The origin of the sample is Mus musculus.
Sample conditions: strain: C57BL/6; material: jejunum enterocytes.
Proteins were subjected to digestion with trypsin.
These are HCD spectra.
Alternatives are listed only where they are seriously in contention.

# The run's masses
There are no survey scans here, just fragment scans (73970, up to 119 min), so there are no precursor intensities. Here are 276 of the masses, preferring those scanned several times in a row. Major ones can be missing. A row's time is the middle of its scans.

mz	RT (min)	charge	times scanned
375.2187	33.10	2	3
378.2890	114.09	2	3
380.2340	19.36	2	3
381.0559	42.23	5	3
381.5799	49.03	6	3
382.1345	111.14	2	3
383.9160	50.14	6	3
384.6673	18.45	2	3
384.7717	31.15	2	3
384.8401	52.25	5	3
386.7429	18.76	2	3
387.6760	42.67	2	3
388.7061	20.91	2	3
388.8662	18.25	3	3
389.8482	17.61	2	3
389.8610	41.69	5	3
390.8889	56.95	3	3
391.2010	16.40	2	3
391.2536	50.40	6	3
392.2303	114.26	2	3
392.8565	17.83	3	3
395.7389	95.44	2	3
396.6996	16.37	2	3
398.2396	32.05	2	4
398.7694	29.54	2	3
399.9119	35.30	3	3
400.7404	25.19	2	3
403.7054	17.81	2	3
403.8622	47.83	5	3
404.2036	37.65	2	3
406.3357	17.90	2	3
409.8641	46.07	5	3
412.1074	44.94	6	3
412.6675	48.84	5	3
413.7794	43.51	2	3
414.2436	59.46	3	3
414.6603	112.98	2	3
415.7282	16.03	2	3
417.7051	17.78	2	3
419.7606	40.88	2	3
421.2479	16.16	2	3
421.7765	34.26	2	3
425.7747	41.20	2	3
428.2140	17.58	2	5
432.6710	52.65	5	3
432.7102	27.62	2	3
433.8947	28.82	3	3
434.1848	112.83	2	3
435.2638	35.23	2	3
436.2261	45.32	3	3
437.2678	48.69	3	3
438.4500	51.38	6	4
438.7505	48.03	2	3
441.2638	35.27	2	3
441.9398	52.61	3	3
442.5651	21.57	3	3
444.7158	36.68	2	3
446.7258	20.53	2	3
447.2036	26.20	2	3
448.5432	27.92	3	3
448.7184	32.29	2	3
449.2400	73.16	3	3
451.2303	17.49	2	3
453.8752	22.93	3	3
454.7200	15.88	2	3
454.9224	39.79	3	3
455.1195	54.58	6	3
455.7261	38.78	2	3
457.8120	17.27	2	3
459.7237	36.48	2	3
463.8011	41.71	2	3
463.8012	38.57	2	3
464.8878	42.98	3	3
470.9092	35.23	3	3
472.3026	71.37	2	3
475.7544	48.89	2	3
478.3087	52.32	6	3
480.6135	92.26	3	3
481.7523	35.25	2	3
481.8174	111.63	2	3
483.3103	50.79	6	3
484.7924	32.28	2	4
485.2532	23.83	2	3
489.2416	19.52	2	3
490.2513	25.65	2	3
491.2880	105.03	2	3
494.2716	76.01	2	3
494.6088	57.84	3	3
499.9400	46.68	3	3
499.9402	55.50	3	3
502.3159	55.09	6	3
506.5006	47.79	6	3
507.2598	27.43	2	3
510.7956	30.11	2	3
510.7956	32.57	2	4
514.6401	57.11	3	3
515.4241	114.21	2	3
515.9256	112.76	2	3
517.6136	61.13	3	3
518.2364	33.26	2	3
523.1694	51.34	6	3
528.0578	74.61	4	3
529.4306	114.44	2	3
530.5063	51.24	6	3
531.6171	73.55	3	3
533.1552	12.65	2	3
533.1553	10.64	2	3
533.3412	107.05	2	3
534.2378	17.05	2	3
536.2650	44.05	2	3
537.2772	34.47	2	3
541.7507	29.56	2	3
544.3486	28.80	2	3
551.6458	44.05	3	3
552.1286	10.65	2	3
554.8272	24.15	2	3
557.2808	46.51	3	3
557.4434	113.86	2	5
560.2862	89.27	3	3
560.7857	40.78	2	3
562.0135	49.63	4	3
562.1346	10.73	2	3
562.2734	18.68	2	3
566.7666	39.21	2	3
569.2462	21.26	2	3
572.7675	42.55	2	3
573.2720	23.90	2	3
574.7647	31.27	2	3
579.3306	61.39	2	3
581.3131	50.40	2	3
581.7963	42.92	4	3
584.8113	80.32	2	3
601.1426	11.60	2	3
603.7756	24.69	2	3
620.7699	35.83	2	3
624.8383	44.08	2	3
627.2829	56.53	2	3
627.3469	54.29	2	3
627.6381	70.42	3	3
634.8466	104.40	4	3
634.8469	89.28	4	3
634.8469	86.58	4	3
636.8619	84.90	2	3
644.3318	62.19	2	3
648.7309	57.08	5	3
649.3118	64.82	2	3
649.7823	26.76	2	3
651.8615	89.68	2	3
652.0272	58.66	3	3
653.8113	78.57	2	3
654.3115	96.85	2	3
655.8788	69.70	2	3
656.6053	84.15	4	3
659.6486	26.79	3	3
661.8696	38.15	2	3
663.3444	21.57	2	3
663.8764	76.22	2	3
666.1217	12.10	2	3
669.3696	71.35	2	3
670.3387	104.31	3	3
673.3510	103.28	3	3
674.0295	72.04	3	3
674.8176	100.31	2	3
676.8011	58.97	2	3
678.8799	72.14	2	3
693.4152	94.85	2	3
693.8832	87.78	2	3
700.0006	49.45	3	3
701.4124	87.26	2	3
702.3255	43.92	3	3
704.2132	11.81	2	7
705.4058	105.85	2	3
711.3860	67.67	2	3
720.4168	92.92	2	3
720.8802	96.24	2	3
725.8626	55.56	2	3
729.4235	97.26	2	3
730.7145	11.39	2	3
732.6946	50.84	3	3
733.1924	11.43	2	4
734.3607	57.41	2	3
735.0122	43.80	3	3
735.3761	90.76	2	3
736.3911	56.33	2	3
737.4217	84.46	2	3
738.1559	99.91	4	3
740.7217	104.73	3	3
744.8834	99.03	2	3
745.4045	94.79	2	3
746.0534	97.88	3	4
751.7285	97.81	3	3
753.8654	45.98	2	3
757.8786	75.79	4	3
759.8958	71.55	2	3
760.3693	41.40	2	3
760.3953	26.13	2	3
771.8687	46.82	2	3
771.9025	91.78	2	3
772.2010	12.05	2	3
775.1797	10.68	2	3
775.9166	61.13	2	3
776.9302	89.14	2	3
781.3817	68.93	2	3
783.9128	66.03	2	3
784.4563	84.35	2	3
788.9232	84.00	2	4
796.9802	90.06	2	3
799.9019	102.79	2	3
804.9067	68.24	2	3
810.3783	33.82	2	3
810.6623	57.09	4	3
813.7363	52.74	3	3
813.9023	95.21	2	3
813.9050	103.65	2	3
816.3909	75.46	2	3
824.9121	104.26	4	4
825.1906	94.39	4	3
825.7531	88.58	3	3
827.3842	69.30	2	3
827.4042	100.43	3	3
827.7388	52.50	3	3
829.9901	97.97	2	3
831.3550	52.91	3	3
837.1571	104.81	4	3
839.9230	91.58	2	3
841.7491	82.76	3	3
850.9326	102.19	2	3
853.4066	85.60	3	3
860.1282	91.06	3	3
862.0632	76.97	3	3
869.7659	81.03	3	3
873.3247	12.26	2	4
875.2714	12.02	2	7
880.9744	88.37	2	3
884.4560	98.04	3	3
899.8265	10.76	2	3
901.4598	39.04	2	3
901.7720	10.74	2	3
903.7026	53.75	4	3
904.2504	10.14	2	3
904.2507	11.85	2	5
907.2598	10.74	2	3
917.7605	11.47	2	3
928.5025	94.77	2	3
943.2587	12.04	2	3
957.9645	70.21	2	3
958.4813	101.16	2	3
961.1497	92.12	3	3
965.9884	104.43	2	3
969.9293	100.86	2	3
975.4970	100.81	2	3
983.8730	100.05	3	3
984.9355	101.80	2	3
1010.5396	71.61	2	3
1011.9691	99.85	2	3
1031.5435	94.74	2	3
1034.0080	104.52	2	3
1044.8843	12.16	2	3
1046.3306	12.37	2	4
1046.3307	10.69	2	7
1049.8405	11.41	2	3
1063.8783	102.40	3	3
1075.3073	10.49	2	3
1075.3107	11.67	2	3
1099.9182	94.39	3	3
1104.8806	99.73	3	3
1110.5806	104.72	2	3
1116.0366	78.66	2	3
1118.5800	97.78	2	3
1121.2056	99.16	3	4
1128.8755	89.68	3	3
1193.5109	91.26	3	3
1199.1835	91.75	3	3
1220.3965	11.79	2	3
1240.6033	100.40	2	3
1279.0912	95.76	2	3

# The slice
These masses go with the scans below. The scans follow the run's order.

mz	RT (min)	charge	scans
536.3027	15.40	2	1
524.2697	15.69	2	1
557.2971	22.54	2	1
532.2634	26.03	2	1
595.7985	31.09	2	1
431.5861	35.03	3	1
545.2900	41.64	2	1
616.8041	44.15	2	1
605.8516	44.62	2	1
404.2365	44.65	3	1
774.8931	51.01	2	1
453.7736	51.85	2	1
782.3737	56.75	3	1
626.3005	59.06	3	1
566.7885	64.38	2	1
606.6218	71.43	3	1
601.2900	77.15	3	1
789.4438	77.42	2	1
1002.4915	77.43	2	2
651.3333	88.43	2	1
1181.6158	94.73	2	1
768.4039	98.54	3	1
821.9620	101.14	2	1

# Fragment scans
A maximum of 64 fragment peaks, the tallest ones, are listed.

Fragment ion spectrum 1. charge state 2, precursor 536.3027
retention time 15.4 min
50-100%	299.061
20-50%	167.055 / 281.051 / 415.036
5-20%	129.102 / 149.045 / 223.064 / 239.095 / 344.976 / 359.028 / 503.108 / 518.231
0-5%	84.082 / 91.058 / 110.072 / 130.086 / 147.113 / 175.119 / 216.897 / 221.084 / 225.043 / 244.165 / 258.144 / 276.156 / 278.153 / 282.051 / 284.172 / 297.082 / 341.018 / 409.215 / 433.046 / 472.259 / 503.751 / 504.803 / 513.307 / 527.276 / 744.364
Ions assigned: 147.113 is y1, 744.364 is y7, 472.259 is y9++, 129.102 is y1-H2O, 130.086 is y1-NH3, 84.082 is imm. K-NH3
Leading candidate: KAKPAM[Oxidation]PQGK - strong

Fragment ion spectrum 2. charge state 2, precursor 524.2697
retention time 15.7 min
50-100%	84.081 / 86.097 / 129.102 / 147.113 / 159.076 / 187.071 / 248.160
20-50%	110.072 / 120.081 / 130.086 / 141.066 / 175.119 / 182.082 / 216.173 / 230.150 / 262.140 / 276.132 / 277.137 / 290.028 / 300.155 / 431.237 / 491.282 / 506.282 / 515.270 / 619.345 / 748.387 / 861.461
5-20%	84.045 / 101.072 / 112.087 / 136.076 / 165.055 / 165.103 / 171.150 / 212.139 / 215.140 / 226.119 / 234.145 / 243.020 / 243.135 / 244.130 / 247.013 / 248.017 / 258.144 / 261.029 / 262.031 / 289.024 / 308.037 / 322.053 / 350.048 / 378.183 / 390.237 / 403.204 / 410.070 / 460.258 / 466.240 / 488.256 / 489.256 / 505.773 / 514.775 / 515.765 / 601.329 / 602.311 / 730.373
Ions assigned: 147.113 is y1, 262.140 is y2, 390.237 is y3, 491.282 is y4, 619.345 is y5, 748.387 is y6, 861.461 is y7, 431.237 is y7++, 187.071 is b2, 300.155 is b3, 129.102 is y1-H2O, 130.086 is y1-NH3, 244.130 is y2-H2O, 601.329 is y5-H2O, 602.311 is y5-NH3, 730.373 is y6-H2O, 159.076 is a2, 515.270 is precursor-H2O++, 84.045 is imm. E-H2O, 84.081 is imm. K-NH3, 86.097 is imm. L/I, 101.072 is imm. Q
Leading candidate: GELEQTKDK - very strong

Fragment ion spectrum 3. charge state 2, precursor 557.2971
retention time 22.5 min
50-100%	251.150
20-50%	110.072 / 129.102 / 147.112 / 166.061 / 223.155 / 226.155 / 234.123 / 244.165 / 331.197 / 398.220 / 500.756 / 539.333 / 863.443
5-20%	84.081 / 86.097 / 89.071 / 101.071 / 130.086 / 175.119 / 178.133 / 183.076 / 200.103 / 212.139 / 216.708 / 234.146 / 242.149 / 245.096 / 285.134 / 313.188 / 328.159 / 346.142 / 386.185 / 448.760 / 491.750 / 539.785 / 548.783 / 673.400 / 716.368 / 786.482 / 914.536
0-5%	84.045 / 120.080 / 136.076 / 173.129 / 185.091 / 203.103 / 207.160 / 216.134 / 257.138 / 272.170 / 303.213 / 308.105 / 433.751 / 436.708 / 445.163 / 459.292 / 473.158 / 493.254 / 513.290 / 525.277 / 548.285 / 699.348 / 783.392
Ions assigned: 147.112 is y1, 234.146 is y2, 331.197 is y3, 459.292 is y4, 716.368 is y6, 863.443 is y7, 500.756 is y8++, 251.150 is b2, 398.220 is b3, 328.159 is b5++, 783.392 is b6, 129.102 is y1-H2O, 130.086 is y1-NH3, 216.134 is y2-H2O, 313.188 is y3-H2O, 699.348 is y6-NH3, 491.750 is y8-H2O++, 223.155 is a2, 548.285 is precursor-H2O++, 548.783 is precursor-NH3++, 185.091 is int(PS), 226.155 is int(PK), 257.138 is int(HF-CO), 285.134 is int(HF), 308.105 is int(FC[Carbamidomethyl]), 386.185 is int(C[Carbamidomethyl]PK), 445.163 is int(HFC[Carbamidomethyl]), 84.081 is imm. K-NH3, 86.097 is imm. L/I, 110.072 is imm. H, 120.080 is imm. F
Leading candidate: LHFC[Carbamidomethyl]PKPSK - very strong

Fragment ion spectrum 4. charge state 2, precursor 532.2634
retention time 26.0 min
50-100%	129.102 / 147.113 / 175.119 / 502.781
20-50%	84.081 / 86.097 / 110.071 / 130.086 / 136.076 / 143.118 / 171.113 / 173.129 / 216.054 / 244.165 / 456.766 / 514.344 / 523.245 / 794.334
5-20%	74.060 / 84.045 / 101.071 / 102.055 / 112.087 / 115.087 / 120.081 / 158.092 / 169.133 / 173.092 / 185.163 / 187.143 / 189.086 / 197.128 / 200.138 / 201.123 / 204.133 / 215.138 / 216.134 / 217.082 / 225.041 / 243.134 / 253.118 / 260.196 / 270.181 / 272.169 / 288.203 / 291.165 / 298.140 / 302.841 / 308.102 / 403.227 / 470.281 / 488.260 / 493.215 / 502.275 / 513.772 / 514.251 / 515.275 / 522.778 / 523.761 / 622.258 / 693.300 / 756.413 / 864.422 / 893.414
Ions assigned: 175.119 is y1, 493.215 is y4, 622.258 is y5, 693.300 is y6, 794.334 is y7, 893.414 is y8, 171.113 is b2, 270.181 is b3, 158.092 is y1-NH3, 143.118 is a2, 74.060 is imm. T, 84.045 is imm. E-H2O, 102.055 is imm. E, 112.087 is imm. R-NH3
Leading candidate: VAVTAEAC[Carbamidomethyl]SR - very strong

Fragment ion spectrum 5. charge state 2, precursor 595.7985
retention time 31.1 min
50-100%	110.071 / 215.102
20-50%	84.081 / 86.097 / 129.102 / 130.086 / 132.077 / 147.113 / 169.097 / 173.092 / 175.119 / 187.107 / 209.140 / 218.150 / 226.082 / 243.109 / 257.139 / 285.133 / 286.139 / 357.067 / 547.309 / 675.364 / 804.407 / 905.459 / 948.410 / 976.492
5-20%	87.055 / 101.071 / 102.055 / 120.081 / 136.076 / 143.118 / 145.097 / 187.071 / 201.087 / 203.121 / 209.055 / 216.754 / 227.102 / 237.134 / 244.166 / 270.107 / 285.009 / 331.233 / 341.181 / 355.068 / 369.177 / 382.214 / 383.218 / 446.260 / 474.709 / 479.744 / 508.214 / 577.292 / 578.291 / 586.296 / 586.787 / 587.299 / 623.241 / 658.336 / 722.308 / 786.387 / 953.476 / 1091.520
Ions assigned: 147.113 is y1, 218.150 is y2, 331.233 is y3, 446.260 is y4, 547.309 is y5, 675.364 is y6, 804.407 is y7, 905.459 is y8, 976.492 is y9, 1091.520 is y10, 215.102 is b2, 286.139 is b3, 129.102 is y1-H2O, 130.086 is y1-NH3, 658.336 is y6-NH3, 479.744 is y9-H2O++, 369.177 is b4-H2O, 187.107 is a2, 586.787 is precursor-H2O++, 145.097 is int(AT-CO), 173.092 is int(AT), 187.071 is int(DA), 84.081 is imm. K-NH3, 86.097 is imm. L/I, 101.071 is imm. Q, 102.055 is imm. E
Leading candidate: VDATEQTDLAK - very strong

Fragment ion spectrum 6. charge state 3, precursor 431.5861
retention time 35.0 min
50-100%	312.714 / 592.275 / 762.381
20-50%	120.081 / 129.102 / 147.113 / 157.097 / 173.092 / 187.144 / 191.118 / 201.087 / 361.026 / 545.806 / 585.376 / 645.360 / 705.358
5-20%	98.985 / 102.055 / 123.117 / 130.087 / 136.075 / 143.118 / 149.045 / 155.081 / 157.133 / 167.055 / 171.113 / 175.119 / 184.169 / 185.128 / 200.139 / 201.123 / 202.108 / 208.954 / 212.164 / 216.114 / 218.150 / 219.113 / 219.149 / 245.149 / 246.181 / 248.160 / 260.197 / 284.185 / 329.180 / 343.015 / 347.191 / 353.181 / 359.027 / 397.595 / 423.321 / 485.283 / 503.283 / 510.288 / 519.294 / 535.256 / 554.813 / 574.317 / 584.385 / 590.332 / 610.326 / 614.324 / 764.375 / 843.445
Ions assigned: 175.119 is y1, 519.294 is y9++, 554.813 is y10++, 590.332 is y11++, 185.128 is b2, 510.288 is y9-H2O++, 545.806 is y10-H2O++, 157.133 is a2, 102.055 is imm. E
Leading candidate: LAAQLEAARPPR - strong

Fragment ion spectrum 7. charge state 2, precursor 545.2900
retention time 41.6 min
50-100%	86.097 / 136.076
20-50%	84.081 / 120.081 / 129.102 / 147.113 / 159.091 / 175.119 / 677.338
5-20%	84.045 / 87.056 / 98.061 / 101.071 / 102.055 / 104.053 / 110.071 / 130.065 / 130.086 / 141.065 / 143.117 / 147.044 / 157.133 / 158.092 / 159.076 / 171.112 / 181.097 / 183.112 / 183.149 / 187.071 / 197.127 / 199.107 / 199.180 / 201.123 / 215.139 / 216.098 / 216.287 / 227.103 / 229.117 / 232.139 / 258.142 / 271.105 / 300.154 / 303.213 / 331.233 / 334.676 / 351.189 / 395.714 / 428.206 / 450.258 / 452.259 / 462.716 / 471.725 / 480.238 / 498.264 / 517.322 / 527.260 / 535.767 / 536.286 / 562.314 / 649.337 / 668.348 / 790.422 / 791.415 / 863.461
Ions assigned: 147.113 is y1, 303.213 is y2, 562.314 is y4, 677.338 is y5, 790.422 is y6, 395.714 is y6++, 452.259 is y7++, 187.071 is b2, 300.154 is b3, 129.102 is y1-H2O, 130.086 is y1-NH3, 159.076 is a2, 536.286 is precursor-H2O++, 84.045 is imm. Q-NH3, 84.081 is imm. K-NH3, 86.097 is imm. L/I, 101.071 is imm. Q, 104.053 is imm. M
Leading candidate: ADILDQMRK - very strong

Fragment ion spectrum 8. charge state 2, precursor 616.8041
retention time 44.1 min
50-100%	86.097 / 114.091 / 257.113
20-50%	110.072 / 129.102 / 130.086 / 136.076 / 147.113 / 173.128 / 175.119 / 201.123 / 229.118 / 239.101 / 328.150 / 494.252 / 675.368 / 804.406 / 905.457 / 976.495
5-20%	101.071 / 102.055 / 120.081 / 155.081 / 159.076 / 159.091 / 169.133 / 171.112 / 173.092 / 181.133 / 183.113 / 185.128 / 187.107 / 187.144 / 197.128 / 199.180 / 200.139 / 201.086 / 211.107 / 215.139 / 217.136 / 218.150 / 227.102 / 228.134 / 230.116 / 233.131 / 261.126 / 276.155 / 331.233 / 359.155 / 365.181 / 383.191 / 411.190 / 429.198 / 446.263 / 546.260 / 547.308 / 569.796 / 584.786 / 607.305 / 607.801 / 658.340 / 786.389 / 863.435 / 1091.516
Relative to scan 5, the neutral mass is about 42.01 Da heavier. Recurring here: scan 5's y3, y4, y5, y6, y7, y8, y9 and y10. Shifted by that mass: scan 5's b2 to 257.113, b3 to 328.150.
Ions assigned: 147.113 is y1, 218.150 is y2, 331.233 is y3, 446.263 is y4, 547.308 is y5, 675.368 is y6, 804.406 is y7, 905.457 is y8, 976.495 is y9, 1091.516 is y10, 546.260 is y10++, 257.113 is b2, 328.150 is b3, 429.198 is b4, 129.102 is y1-H2O, 130.086 is y1-NH3, 200.139 is y2-H2O, 201.123 is y2-NH3, 658.340 is y6-NH3, 239.101 is b2-H2O, 411.190 is b4-H2O, 114.091 is a1, 229.118 is a2, 607.801 is precursor-H2O++, 155.081 is int(AT-H2O), 173.092 is int(AT), 185.128 is int(LA), 359.155 is int(TEQ), 86.097 is imm. L/I, 101.071 is imm. Q, 102.055 is imm. E
Leading candidate: [Acetyl]-VDATEQTDLAK - strong

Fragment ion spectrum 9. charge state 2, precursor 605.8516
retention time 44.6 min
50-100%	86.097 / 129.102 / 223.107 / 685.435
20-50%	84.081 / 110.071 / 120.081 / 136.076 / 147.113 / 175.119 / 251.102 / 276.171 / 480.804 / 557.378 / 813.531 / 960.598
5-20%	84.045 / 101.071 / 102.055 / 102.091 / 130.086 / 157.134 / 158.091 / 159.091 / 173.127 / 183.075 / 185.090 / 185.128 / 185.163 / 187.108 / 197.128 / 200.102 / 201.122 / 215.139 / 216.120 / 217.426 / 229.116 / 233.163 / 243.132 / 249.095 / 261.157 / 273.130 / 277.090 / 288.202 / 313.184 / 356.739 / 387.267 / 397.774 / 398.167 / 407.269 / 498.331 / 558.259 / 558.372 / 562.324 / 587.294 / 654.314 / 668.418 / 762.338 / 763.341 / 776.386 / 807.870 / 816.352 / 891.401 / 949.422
Ions assigned: 175.119 is y1, 288.202 is y2, 387.267 is y3, 557.378 is y5, 685.435 is y6, 813.531 is y7, 407.269 is y7++, 960.598 is y8, 480.804 is y8++, 251.102 is b2, 398.167 is b3, 654.314 is b5, 158.091 is y1-NH3, 668.418 is y6-NH3, 223.107 is a2, 276.171 is int(FK), 84.045 is imm. Q-NH3, 84.081 is imm. K-NH3, 86.097 is imm. L/I, 101.071 is imm. Q, 120.081 is imm. F, 136.076 is imm. Y
Leading candidate: SYFKQGLVIR - very strong

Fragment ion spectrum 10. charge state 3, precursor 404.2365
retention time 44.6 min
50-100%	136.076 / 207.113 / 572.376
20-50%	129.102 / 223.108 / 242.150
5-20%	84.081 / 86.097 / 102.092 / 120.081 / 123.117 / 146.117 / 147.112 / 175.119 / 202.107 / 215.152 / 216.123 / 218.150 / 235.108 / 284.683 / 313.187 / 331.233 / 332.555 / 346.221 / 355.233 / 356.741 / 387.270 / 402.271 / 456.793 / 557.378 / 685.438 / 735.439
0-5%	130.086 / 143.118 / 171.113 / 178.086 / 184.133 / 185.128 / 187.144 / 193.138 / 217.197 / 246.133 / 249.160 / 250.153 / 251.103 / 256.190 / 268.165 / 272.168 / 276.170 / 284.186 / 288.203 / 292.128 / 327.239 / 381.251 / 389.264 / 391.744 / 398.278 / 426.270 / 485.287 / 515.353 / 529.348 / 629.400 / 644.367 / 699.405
The same neutral mass as scan 9, at another charge and at about the same time. Recurring here: scan 9's b2, y1, y2, y3, y5 and y6.
Ions assigned: 175.119 is y1, 288.203 is y2, 387.270 is y3, 557.378 is y5, 685.438 is y6, 251.103 is b2, 223.108 is a2, 84.081 is imm. K-NH3, 86.097 is imm. L/I, 120.081 is imm. F, 136.076 is imm. Y
Leading candidate: SYFKQGLVIR - very strong

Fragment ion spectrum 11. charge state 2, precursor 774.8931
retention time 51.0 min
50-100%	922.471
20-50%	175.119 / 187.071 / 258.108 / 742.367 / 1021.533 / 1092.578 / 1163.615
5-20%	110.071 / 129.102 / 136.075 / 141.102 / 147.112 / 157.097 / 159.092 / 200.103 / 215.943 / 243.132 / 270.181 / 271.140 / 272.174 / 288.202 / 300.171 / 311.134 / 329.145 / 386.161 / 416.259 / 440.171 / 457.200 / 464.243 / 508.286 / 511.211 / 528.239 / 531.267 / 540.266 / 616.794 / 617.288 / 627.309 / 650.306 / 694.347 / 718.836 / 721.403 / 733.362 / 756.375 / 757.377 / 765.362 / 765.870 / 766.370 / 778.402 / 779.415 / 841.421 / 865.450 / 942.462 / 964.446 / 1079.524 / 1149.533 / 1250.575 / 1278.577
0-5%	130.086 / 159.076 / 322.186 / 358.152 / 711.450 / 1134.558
Ions assigned: 175.119 is y1, 322.186 is y2, 508.286 is y4, 721.403 is y7, 865.450 is y9, 922.471 is y10, 1021.533 is y11, 1092.578 is y12, 1163.615 is y13, 187.071 is b2, 258.108 is b3, 386.161 is b4, 457.200 is b5, 528.239 is b6, 627.309 is b7, 511.211 is b6-NH3, 159.076 is a2, 766.370 is precursor-NH3++, 200.103 is int(AQ), 271.140 is int(AQA), 311.134 is int(EAQ-H2O), 329.145 is int(EAQ)
Leading candidate: GEAQAAVGSGGGVSVFR - very strong
Further peaks fit a co-eluting peptide: GVLEQGWQADSTTR, charge 2, m/z 774.38; its peaks: 157.097 is b2, 270.181 is b3, 464.243 is y4, 650.306 is y6, 964.446 is y8, 1149.533 is y10

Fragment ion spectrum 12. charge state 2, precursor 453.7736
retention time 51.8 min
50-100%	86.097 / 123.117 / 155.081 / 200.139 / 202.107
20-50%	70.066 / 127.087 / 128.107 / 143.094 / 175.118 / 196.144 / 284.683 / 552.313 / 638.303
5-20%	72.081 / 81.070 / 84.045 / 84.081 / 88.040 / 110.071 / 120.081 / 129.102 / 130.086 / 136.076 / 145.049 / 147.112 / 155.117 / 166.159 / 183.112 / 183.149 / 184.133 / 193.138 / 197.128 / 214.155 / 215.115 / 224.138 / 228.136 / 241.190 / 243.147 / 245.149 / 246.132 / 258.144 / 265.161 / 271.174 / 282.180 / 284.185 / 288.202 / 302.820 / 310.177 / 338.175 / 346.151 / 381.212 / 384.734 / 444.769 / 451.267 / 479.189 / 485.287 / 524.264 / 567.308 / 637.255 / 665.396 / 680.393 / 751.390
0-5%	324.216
Ions assigned: 175.118 is y1, 288.202 is y2, 451.267 is y3, 552.313 is y4, 665.396 is y5, 271.174 is y2-NH3, 224.138 is b2-H2O, 214.155 is a2, 444.769 is precursor-H2O++, 84.045 is imm. Q-NH3, 86.097 is imm. L/I, 136.076 is imm. Y
Leading candidate: QLLTYIR - strong

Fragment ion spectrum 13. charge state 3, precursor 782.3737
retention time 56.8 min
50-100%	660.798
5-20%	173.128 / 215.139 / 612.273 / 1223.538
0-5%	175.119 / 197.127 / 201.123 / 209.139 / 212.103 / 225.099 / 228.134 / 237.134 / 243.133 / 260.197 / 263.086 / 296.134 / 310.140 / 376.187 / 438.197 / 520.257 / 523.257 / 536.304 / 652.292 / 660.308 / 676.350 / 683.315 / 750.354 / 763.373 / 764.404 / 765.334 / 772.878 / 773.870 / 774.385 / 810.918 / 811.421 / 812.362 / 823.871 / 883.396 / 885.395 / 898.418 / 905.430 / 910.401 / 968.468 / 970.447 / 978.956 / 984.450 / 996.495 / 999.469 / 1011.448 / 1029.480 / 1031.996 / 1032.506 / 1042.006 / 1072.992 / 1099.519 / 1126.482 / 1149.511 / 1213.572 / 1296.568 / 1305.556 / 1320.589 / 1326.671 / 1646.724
Ions assigned: 263.086 is y2, 1296.568 is y12, 1646.724 is y15, 823.871 is y15++, 978.956 is y18++, 1029.480 is y19++, 1072.992 is y20++, 201.123 is b2, 968.468 is b19++, 1042.006 is b20++, 1099.519 is b21++, 970.447 is y18-NH3++, 1032.506 is b10-NH3, 773.870 is b15-NH3++, 173.128 is a2
Leading candidate: SLSTPNVHNVSSSRPDLSGFDE - strong

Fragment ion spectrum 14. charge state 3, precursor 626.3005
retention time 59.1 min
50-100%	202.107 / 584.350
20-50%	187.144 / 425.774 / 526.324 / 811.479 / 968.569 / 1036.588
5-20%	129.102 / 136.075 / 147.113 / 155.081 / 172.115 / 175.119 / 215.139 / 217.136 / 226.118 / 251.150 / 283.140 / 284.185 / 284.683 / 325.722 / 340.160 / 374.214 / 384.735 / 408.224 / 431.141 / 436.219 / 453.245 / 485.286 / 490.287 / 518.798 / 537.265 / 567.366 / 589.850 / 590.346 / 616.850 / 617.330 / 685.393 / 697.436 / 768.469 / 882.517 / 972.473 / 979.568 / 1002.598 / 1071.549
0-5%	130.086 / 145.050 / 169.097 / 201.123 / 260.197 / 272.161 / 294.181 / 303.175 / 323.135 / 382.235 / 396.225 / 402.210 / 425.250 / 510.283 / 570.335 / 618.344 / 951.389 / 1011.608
Ions assigned: none
Leading candidate: unidentified
Part of the spectrum fits: TLGPANLPLAQR, charge 2, m/z 625.86; its peaks: 175.119 is y1, 215.139 is b2, 272.161 is b3, 303.175 is y2, 374.214 is y3, 584.350 is y5, 697.436 is y6, 811.479 is y7, 882.517 is y8, 979.568 is y9, 1036.588 is y10

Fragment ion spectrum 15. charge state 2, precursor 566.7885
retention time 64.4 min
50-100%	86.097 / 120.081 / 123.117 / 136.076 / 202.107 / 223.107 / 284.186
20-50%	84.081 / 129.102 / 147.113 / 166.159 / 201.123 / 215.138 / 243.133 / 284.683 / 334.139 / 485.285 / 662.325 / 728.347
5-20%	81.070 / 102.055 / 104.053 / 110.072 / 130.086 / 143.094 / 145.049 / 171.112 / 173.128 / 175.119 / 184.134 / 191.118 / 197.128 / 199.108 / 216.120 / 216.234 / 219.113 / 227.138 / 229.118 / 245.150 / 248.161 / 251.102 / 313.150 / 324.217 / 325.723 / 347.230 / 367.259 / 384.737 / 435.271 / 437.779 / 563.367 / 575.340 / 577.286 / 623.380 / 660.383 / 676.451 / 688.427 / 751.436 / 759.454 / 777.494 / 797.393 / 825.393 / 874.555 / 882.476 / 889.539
Ions assigned: 147.113 is y1, 347.230 is y3, 623.380 is y5, 751.436 is y6, 882.476 is y7, 251.102 is b2, 129.102 is y1-H2O, 130.086 is y1-NH3, 223.107 is a2, 84.081 is imm. K-NH3, 86.097 is imm. L/I, 104.053 is imm. M, 136.076 is imm. Y
Leading candidate: SYMQYLSLK - very strong

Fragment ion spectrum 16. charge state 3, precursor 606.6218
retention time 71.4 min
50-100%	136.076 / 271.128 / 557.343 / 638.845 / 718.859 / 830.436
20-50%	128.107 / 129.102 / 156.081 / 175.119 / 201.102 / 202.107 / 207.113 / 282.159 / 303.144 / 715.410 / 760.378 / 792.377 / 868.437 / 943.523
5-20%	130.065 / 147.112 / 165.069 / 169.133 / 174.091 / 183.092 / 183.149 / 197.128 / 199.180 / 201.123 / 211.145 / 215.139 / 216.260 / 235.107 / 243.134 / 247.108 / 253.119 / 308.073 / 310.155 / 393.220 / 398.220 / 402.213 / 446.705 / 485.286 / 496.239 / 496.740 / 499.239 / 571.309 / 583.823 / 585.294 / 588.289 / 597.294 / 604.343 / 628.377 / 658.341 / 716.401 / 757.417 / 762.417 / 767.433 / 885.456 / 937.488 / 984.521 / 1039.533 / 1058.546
Ions assigned: 175.119 is y1, 638.845 is y11++, 718.859 is y12++, 792.377 is y13++, 235.107 is b2, 760.378 is y13-CH4SO++, 207.113 is a2, 136.076 is imm. Y
Leading candidate: AYM[Oxidation]C[Carbamidomethyl]PLMTFIEGGRR - strong

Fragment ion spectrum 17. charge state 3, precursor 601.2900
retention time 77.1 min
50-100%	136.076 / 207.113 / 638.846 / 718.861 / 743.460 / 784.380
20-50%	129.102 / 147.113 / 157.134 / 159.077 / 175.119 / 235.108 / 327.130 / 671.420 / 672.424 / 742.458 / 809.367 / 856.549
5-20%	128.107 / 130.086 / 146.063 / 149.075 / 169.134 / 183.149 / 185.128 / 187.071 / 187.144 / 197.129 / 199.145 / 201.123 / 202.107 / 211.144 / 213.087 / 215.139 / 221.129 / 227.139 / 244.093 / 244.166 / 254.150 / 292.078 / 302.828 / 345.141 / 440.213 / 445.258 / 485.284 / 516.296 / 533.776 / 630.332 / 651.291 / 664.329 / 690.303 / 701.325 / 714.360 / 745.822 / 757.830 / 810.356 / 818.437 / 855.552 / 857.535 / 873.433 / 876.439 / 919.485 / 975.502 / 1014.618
Against scan 16, the neutral mass is about 16.00 Da lighter. Shared peaks include that scan's b2, y1, y11++ and y12++. Shifted by that mass, divided by the ion's charge: scan 16's y13++ to 784.380.
Ions assigned: 175.119 is y1, 533.776 is y9++, 638.846 is y11++, 718.861 is y12++, 784.380 is y13++, 235.108 is b2, 630.332 is y11-NH3++, 207.113 is a2, 244.093 is int(EGG), 136.076 is imm. Y
Leading candidate: AYMC[Carbamidomethyl]PLMTFIEGGRR - strong

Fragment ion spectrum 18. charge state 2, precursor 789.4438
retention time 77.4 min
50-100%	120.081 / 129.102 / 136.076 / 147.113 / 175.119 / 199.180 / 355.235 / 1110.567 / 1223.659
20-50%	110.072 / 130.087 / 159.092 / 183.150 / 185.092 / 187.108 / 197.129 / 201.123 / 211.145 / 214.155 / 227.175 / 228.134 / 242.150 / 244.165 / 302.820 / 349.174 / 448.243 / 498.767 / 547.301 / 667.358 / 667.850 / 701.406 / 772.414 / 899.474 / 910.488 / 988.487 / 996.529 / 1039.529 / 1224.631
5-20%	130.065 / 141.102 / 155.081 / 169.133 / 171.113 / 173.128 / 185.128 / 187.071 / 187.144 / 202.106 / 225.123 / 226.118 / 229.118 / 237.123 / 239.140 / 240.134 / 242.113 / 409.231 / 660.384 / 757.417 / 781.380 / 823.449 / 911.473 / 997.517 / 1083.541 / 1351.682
Ions assigned: 147.113 is y1, 349.174 is y3, 448.243 is y4, 547.301 is y5, 660.384 is y6, 823.449 is y7, 910.488 is y8, 1039.529 is y9, 1110.567 is y10, 1223.659 is y11, 227.175 is b2, 355.235 is b3, 129.102 is y1-H2O, 130.087 is y1-NH3, 667.358 is y12-H2O++, 667.850 is y12-NH3++, 199.180 is a2, 136.076 is imm. Y
Leading candidate: ILQIAESYLVVSDK - very strong

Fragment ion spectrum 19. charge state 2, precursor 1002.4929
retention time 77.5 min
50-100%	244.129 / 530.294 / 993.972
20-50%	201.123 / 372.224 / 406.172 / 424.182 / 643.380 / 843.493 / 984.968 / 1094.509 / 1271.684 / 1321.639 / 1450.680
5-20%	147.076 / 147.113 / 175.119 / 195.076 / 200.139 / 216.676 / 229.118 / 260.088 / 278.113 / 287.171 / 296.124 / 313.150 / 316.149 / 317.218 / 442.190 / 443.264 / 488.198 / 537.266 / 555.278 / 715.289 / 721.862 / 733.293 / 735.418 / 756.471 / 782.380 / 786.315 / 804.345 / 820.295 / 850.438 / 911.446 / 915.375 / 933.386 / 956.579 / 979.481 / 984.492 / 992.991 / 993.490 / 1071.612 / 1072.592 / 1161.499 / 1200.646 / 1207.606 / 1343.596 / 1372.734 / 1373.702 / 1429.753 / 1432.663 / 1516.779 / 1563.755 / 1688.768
Ions assigned: 147.076 is y1, 244.129 is y2, 372.224 is y3, 443.264 is y4, 530.294 is y5, 643.380 is y6, 756.471 is y7, 843.493 is y8, 956.579 is y9, 1071.612 is y10, 1200.646 is y11, 1271.684 is y12, 1372.734 is y13, 1429.753 is y14, 1516.779 is y15, 229.118 is b2, 316.149 is b3, 488.198 is b5, 733.293 is b8, 804.345 is b9, 933.386 is b10, 1161.499 is b12, 715.289 is b8-H2O, 786.315 is b9-H2O, 915.375 is b10-H2O, 1343.596 is b14-H2O, 201.123 is a2, 993.490 is precursor-H2O++, 993.972 is precursor-NH3++, 200.139 is int(AK), 260.088 is int(SGD), 287.171 is int(SAK)
Leading candidate: DLSGDSGTAEDLSLLSAKPQ - very strong

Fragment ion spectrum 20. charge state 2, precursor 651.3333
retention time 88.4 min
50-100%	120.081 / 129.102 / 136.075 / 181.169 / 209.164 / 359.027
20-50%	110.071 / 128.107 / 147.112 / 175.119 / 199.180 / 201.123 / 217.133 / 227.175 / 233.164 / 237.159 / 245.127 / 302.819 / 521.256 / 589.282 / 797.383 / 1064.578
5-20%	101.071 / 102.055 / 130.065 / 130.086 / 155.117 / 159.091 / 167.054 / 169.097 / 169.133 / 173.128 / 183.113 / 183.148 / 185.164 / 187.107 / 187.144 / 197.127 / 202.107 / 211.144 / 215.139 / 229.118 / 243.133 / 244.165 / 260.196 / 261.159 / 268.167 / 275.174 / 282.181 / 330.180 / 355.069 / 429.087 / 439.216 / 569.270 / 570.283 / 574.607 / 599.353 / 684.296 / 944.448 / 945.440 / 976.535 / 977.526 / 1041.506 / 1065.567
Ions assigned: 147.112 is y1, 275.174 is y2, 569.270 is y4, 684.296 is y5, 797.383 is y6, 944.448 is y7, 1041.506 is y8, 521.256 is y8++, 261.159 is b2, 129.102 is y1-H2O, 130.086 is y1-NH3, 233.164 is a2, 101.071 is imm. Q, 120.081 is imm. F
Leading candidate: FLPFLDM[Oxidation]FQK - very strong

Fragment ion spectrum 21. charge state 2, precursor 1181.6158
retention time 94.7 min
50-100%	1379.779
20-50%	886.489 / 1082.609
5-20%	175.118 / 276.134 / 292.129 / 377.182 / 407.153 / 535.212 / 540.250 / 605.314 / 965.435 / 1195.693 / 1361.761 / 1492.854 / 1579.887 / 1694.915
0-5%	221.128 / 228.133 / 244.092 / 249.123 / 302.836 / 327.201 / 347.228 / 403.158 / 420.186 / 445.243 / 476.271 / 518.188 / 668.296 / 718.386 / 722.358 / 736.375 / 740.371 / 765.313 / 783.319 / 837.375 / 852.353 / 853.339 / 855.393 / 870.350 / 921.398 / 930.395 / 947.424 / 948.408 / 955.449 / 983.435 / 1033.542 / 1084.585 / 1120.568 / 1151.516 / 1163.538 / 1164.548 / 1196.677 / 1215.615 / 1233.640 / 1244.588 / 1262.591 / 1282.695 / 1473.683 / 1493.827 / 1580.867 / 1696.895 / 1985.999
Ions assigned: 347.228 is y3, 476.271 is y4, 605.314 is y5, 718.386 is y6, 886.489 is y8, 1082.609 is y10, 1195.693 is y11, 1379.779 is y13, 1492.854 is y14, 1579.887 is y15, 1694.915 is y16, 249.123 is b2, 377.182 is b3, 540.250 is b4, 668.296 is b5, 783.319 is b6, 870.350 is b7, 983.435 is b8, 1361.761 is y13-H2O, 765.313 is b6-H2O, 852.353 is b7-H2O, 853.339 is b7-NH3, 965.435 is b8-H2O, 1262.591 is b11-H2O, 221.128 is a2, 955.449 is a8, 244.092 is int(QD), 276.134 is int(FQ), 292.129 is int(QY), 407.153 is int(YQD), 420.186 is int(QYQ), 535.212 is int(QYQD)
Leading candidate: TFQYQDSLPSLPVPALEESLK - very strong

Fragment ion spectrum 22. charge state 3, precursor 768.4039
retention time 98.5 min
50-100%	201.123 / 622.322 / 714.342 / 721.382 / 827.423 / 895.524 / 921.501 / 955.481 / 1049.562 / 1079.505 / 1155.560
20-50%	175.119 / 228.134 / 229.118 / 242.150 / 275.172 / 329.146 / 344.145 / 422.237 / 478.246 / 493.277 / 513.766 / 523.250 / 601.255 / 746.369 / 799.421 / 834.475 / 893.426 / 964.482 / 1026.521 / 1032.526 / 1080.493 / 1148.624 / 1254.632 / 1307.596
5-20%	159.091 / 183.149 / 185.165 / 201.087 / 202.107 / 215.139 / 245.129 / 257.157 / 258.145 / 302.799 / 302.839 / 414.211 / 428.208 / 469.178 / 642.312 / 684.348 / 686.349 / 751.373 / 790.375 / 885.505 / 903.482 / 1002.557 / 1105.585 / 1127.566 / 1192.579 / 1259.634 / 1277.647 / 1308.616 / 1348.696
Ions assigned: 275.172 is y2, 422.237 is y3, 493.277 is y4, 622.322 is y5, 721.382 is y6, 834.475 is y7, 921.501 is y8, 1049.562 is y9, 1148.624 is y10, 1348.696 is y12, 601.255 is b5, 714.342 is b6, 827.423 is b7, 414.211 is b7++, 955.481 is b8, 478.246 is b8++, 1026.521 is b9, 513.766 is b9++, 1155.560 is b10, 1254.632 is b11, 258.145 is y2-NH3, 903.482 is y8-H2O, 1032.526 is y9-NH3, 686.349 is a6, 1127.566 is a10, 201.087 is int(AE), 201.123 is int(SL), 228.134 is int(VQ), 229.118 is int(EV), 242.150 is int(IQ), 329.146 is int(QAE)
Leading candidate: REGEELIQAEVQSLVEAFQK - very strong

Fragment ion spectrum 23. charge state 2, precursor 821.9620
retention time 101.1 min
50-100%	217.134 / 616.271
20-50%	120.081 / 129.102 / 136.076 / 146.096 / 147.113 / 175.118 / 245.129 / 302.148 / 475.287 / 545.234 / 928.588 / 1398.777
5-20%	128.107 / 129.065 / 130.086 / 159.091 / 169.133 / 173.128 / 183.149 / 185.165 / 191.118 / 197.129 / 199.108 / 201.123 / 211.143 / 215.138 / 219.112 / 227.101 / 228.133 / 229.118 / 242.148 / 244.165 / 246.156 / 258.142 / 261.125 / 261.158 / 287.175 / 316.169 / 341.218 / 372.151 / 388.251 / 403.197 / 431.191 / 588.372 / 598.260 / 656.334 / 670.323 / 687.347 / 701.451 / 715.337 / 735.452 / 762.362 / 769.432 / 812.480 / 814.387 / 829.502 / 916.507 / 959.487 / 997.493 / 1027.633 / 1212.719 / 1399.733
Ions assigned: 147.113 is y1, 388.251 is y3, 475.287 is y4, 588.372 is y5, 701.451 is y6, 829.502 is y7, 928.588 is y8, 1027.633 is y9, 1212.719 is y11, 1398.777 is y13, 245.129 is b2, 302.148 is b3, 431.191 is b4, 545.234 is b5, 616.271 is b6, 715.337 is b7, 129.102 is y1-H2O, 130.086 is y1-NH3, 258.142 is y2-NH3, 812.480 is y7-NH3, 598.260 is b6-H2O, 217.134 is a2, 403.197 is a4, 687.347 is a7, 173.128 is int(IS-CO), 201.123 is int(IS), 228.133 is int(VQ), 242.148 is int(QL), 341.218 is int(VQL), 372.151 is int(GENA), 120.081 is imm. F
Leading candidate: [Delta:H(2)C(2)]-AFGENAVVQLISLQK - strong

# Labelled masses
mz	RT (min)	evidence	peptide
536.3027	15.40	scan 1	KAKPAM[Oxidation]PQGK
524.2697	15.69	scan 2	GELEQTKDK
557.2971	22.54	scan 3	LHFC[Carbamidomethyl]PKPSK
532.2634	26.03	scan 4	VAVTAEAC[Carbamidomethyl]SR
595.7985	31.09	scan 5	VDATEQTDLAK
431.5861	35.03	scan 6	LAAQLEAARPPR
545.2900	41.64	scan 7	ADILDQMRK
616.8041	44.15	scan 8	[Acetyl]-VDATEQTDLAK
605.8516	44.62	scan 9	SYFKQGLVIR
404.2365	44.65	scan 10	SYFKQGLVIR
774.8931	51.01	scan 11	GEAQAAVGSGGGVSVFR
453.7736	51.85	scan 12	QLLTYIR
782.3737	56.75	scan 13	SLSTPNVHNVSSSRPDLSGFDE
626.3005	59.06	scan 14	no label
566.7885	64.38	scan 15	SYMQYLSLK
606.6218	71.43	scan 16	AYM[Oxidation]C[Carbamidomethyl]PLMTFIEGGRR
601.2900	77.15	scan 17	AYMC[Carbamidomethyl]PLMTFIEGGRR
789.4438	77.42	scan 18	ILQIAESYLVVSDK
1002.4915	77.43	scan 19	DLSGDSGTAEDLSLLSAKPQ
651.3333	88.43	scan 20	FLPFLDM[Oxidation]FQK
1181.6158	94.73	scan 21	TFQYQDSLPSLPVPALEESLK
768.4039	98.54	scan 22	REGEELIQAEVQSLVEAFQK
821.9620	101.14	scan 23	[Delta:H(2)C(2)]-AFGENAVVQLISLQK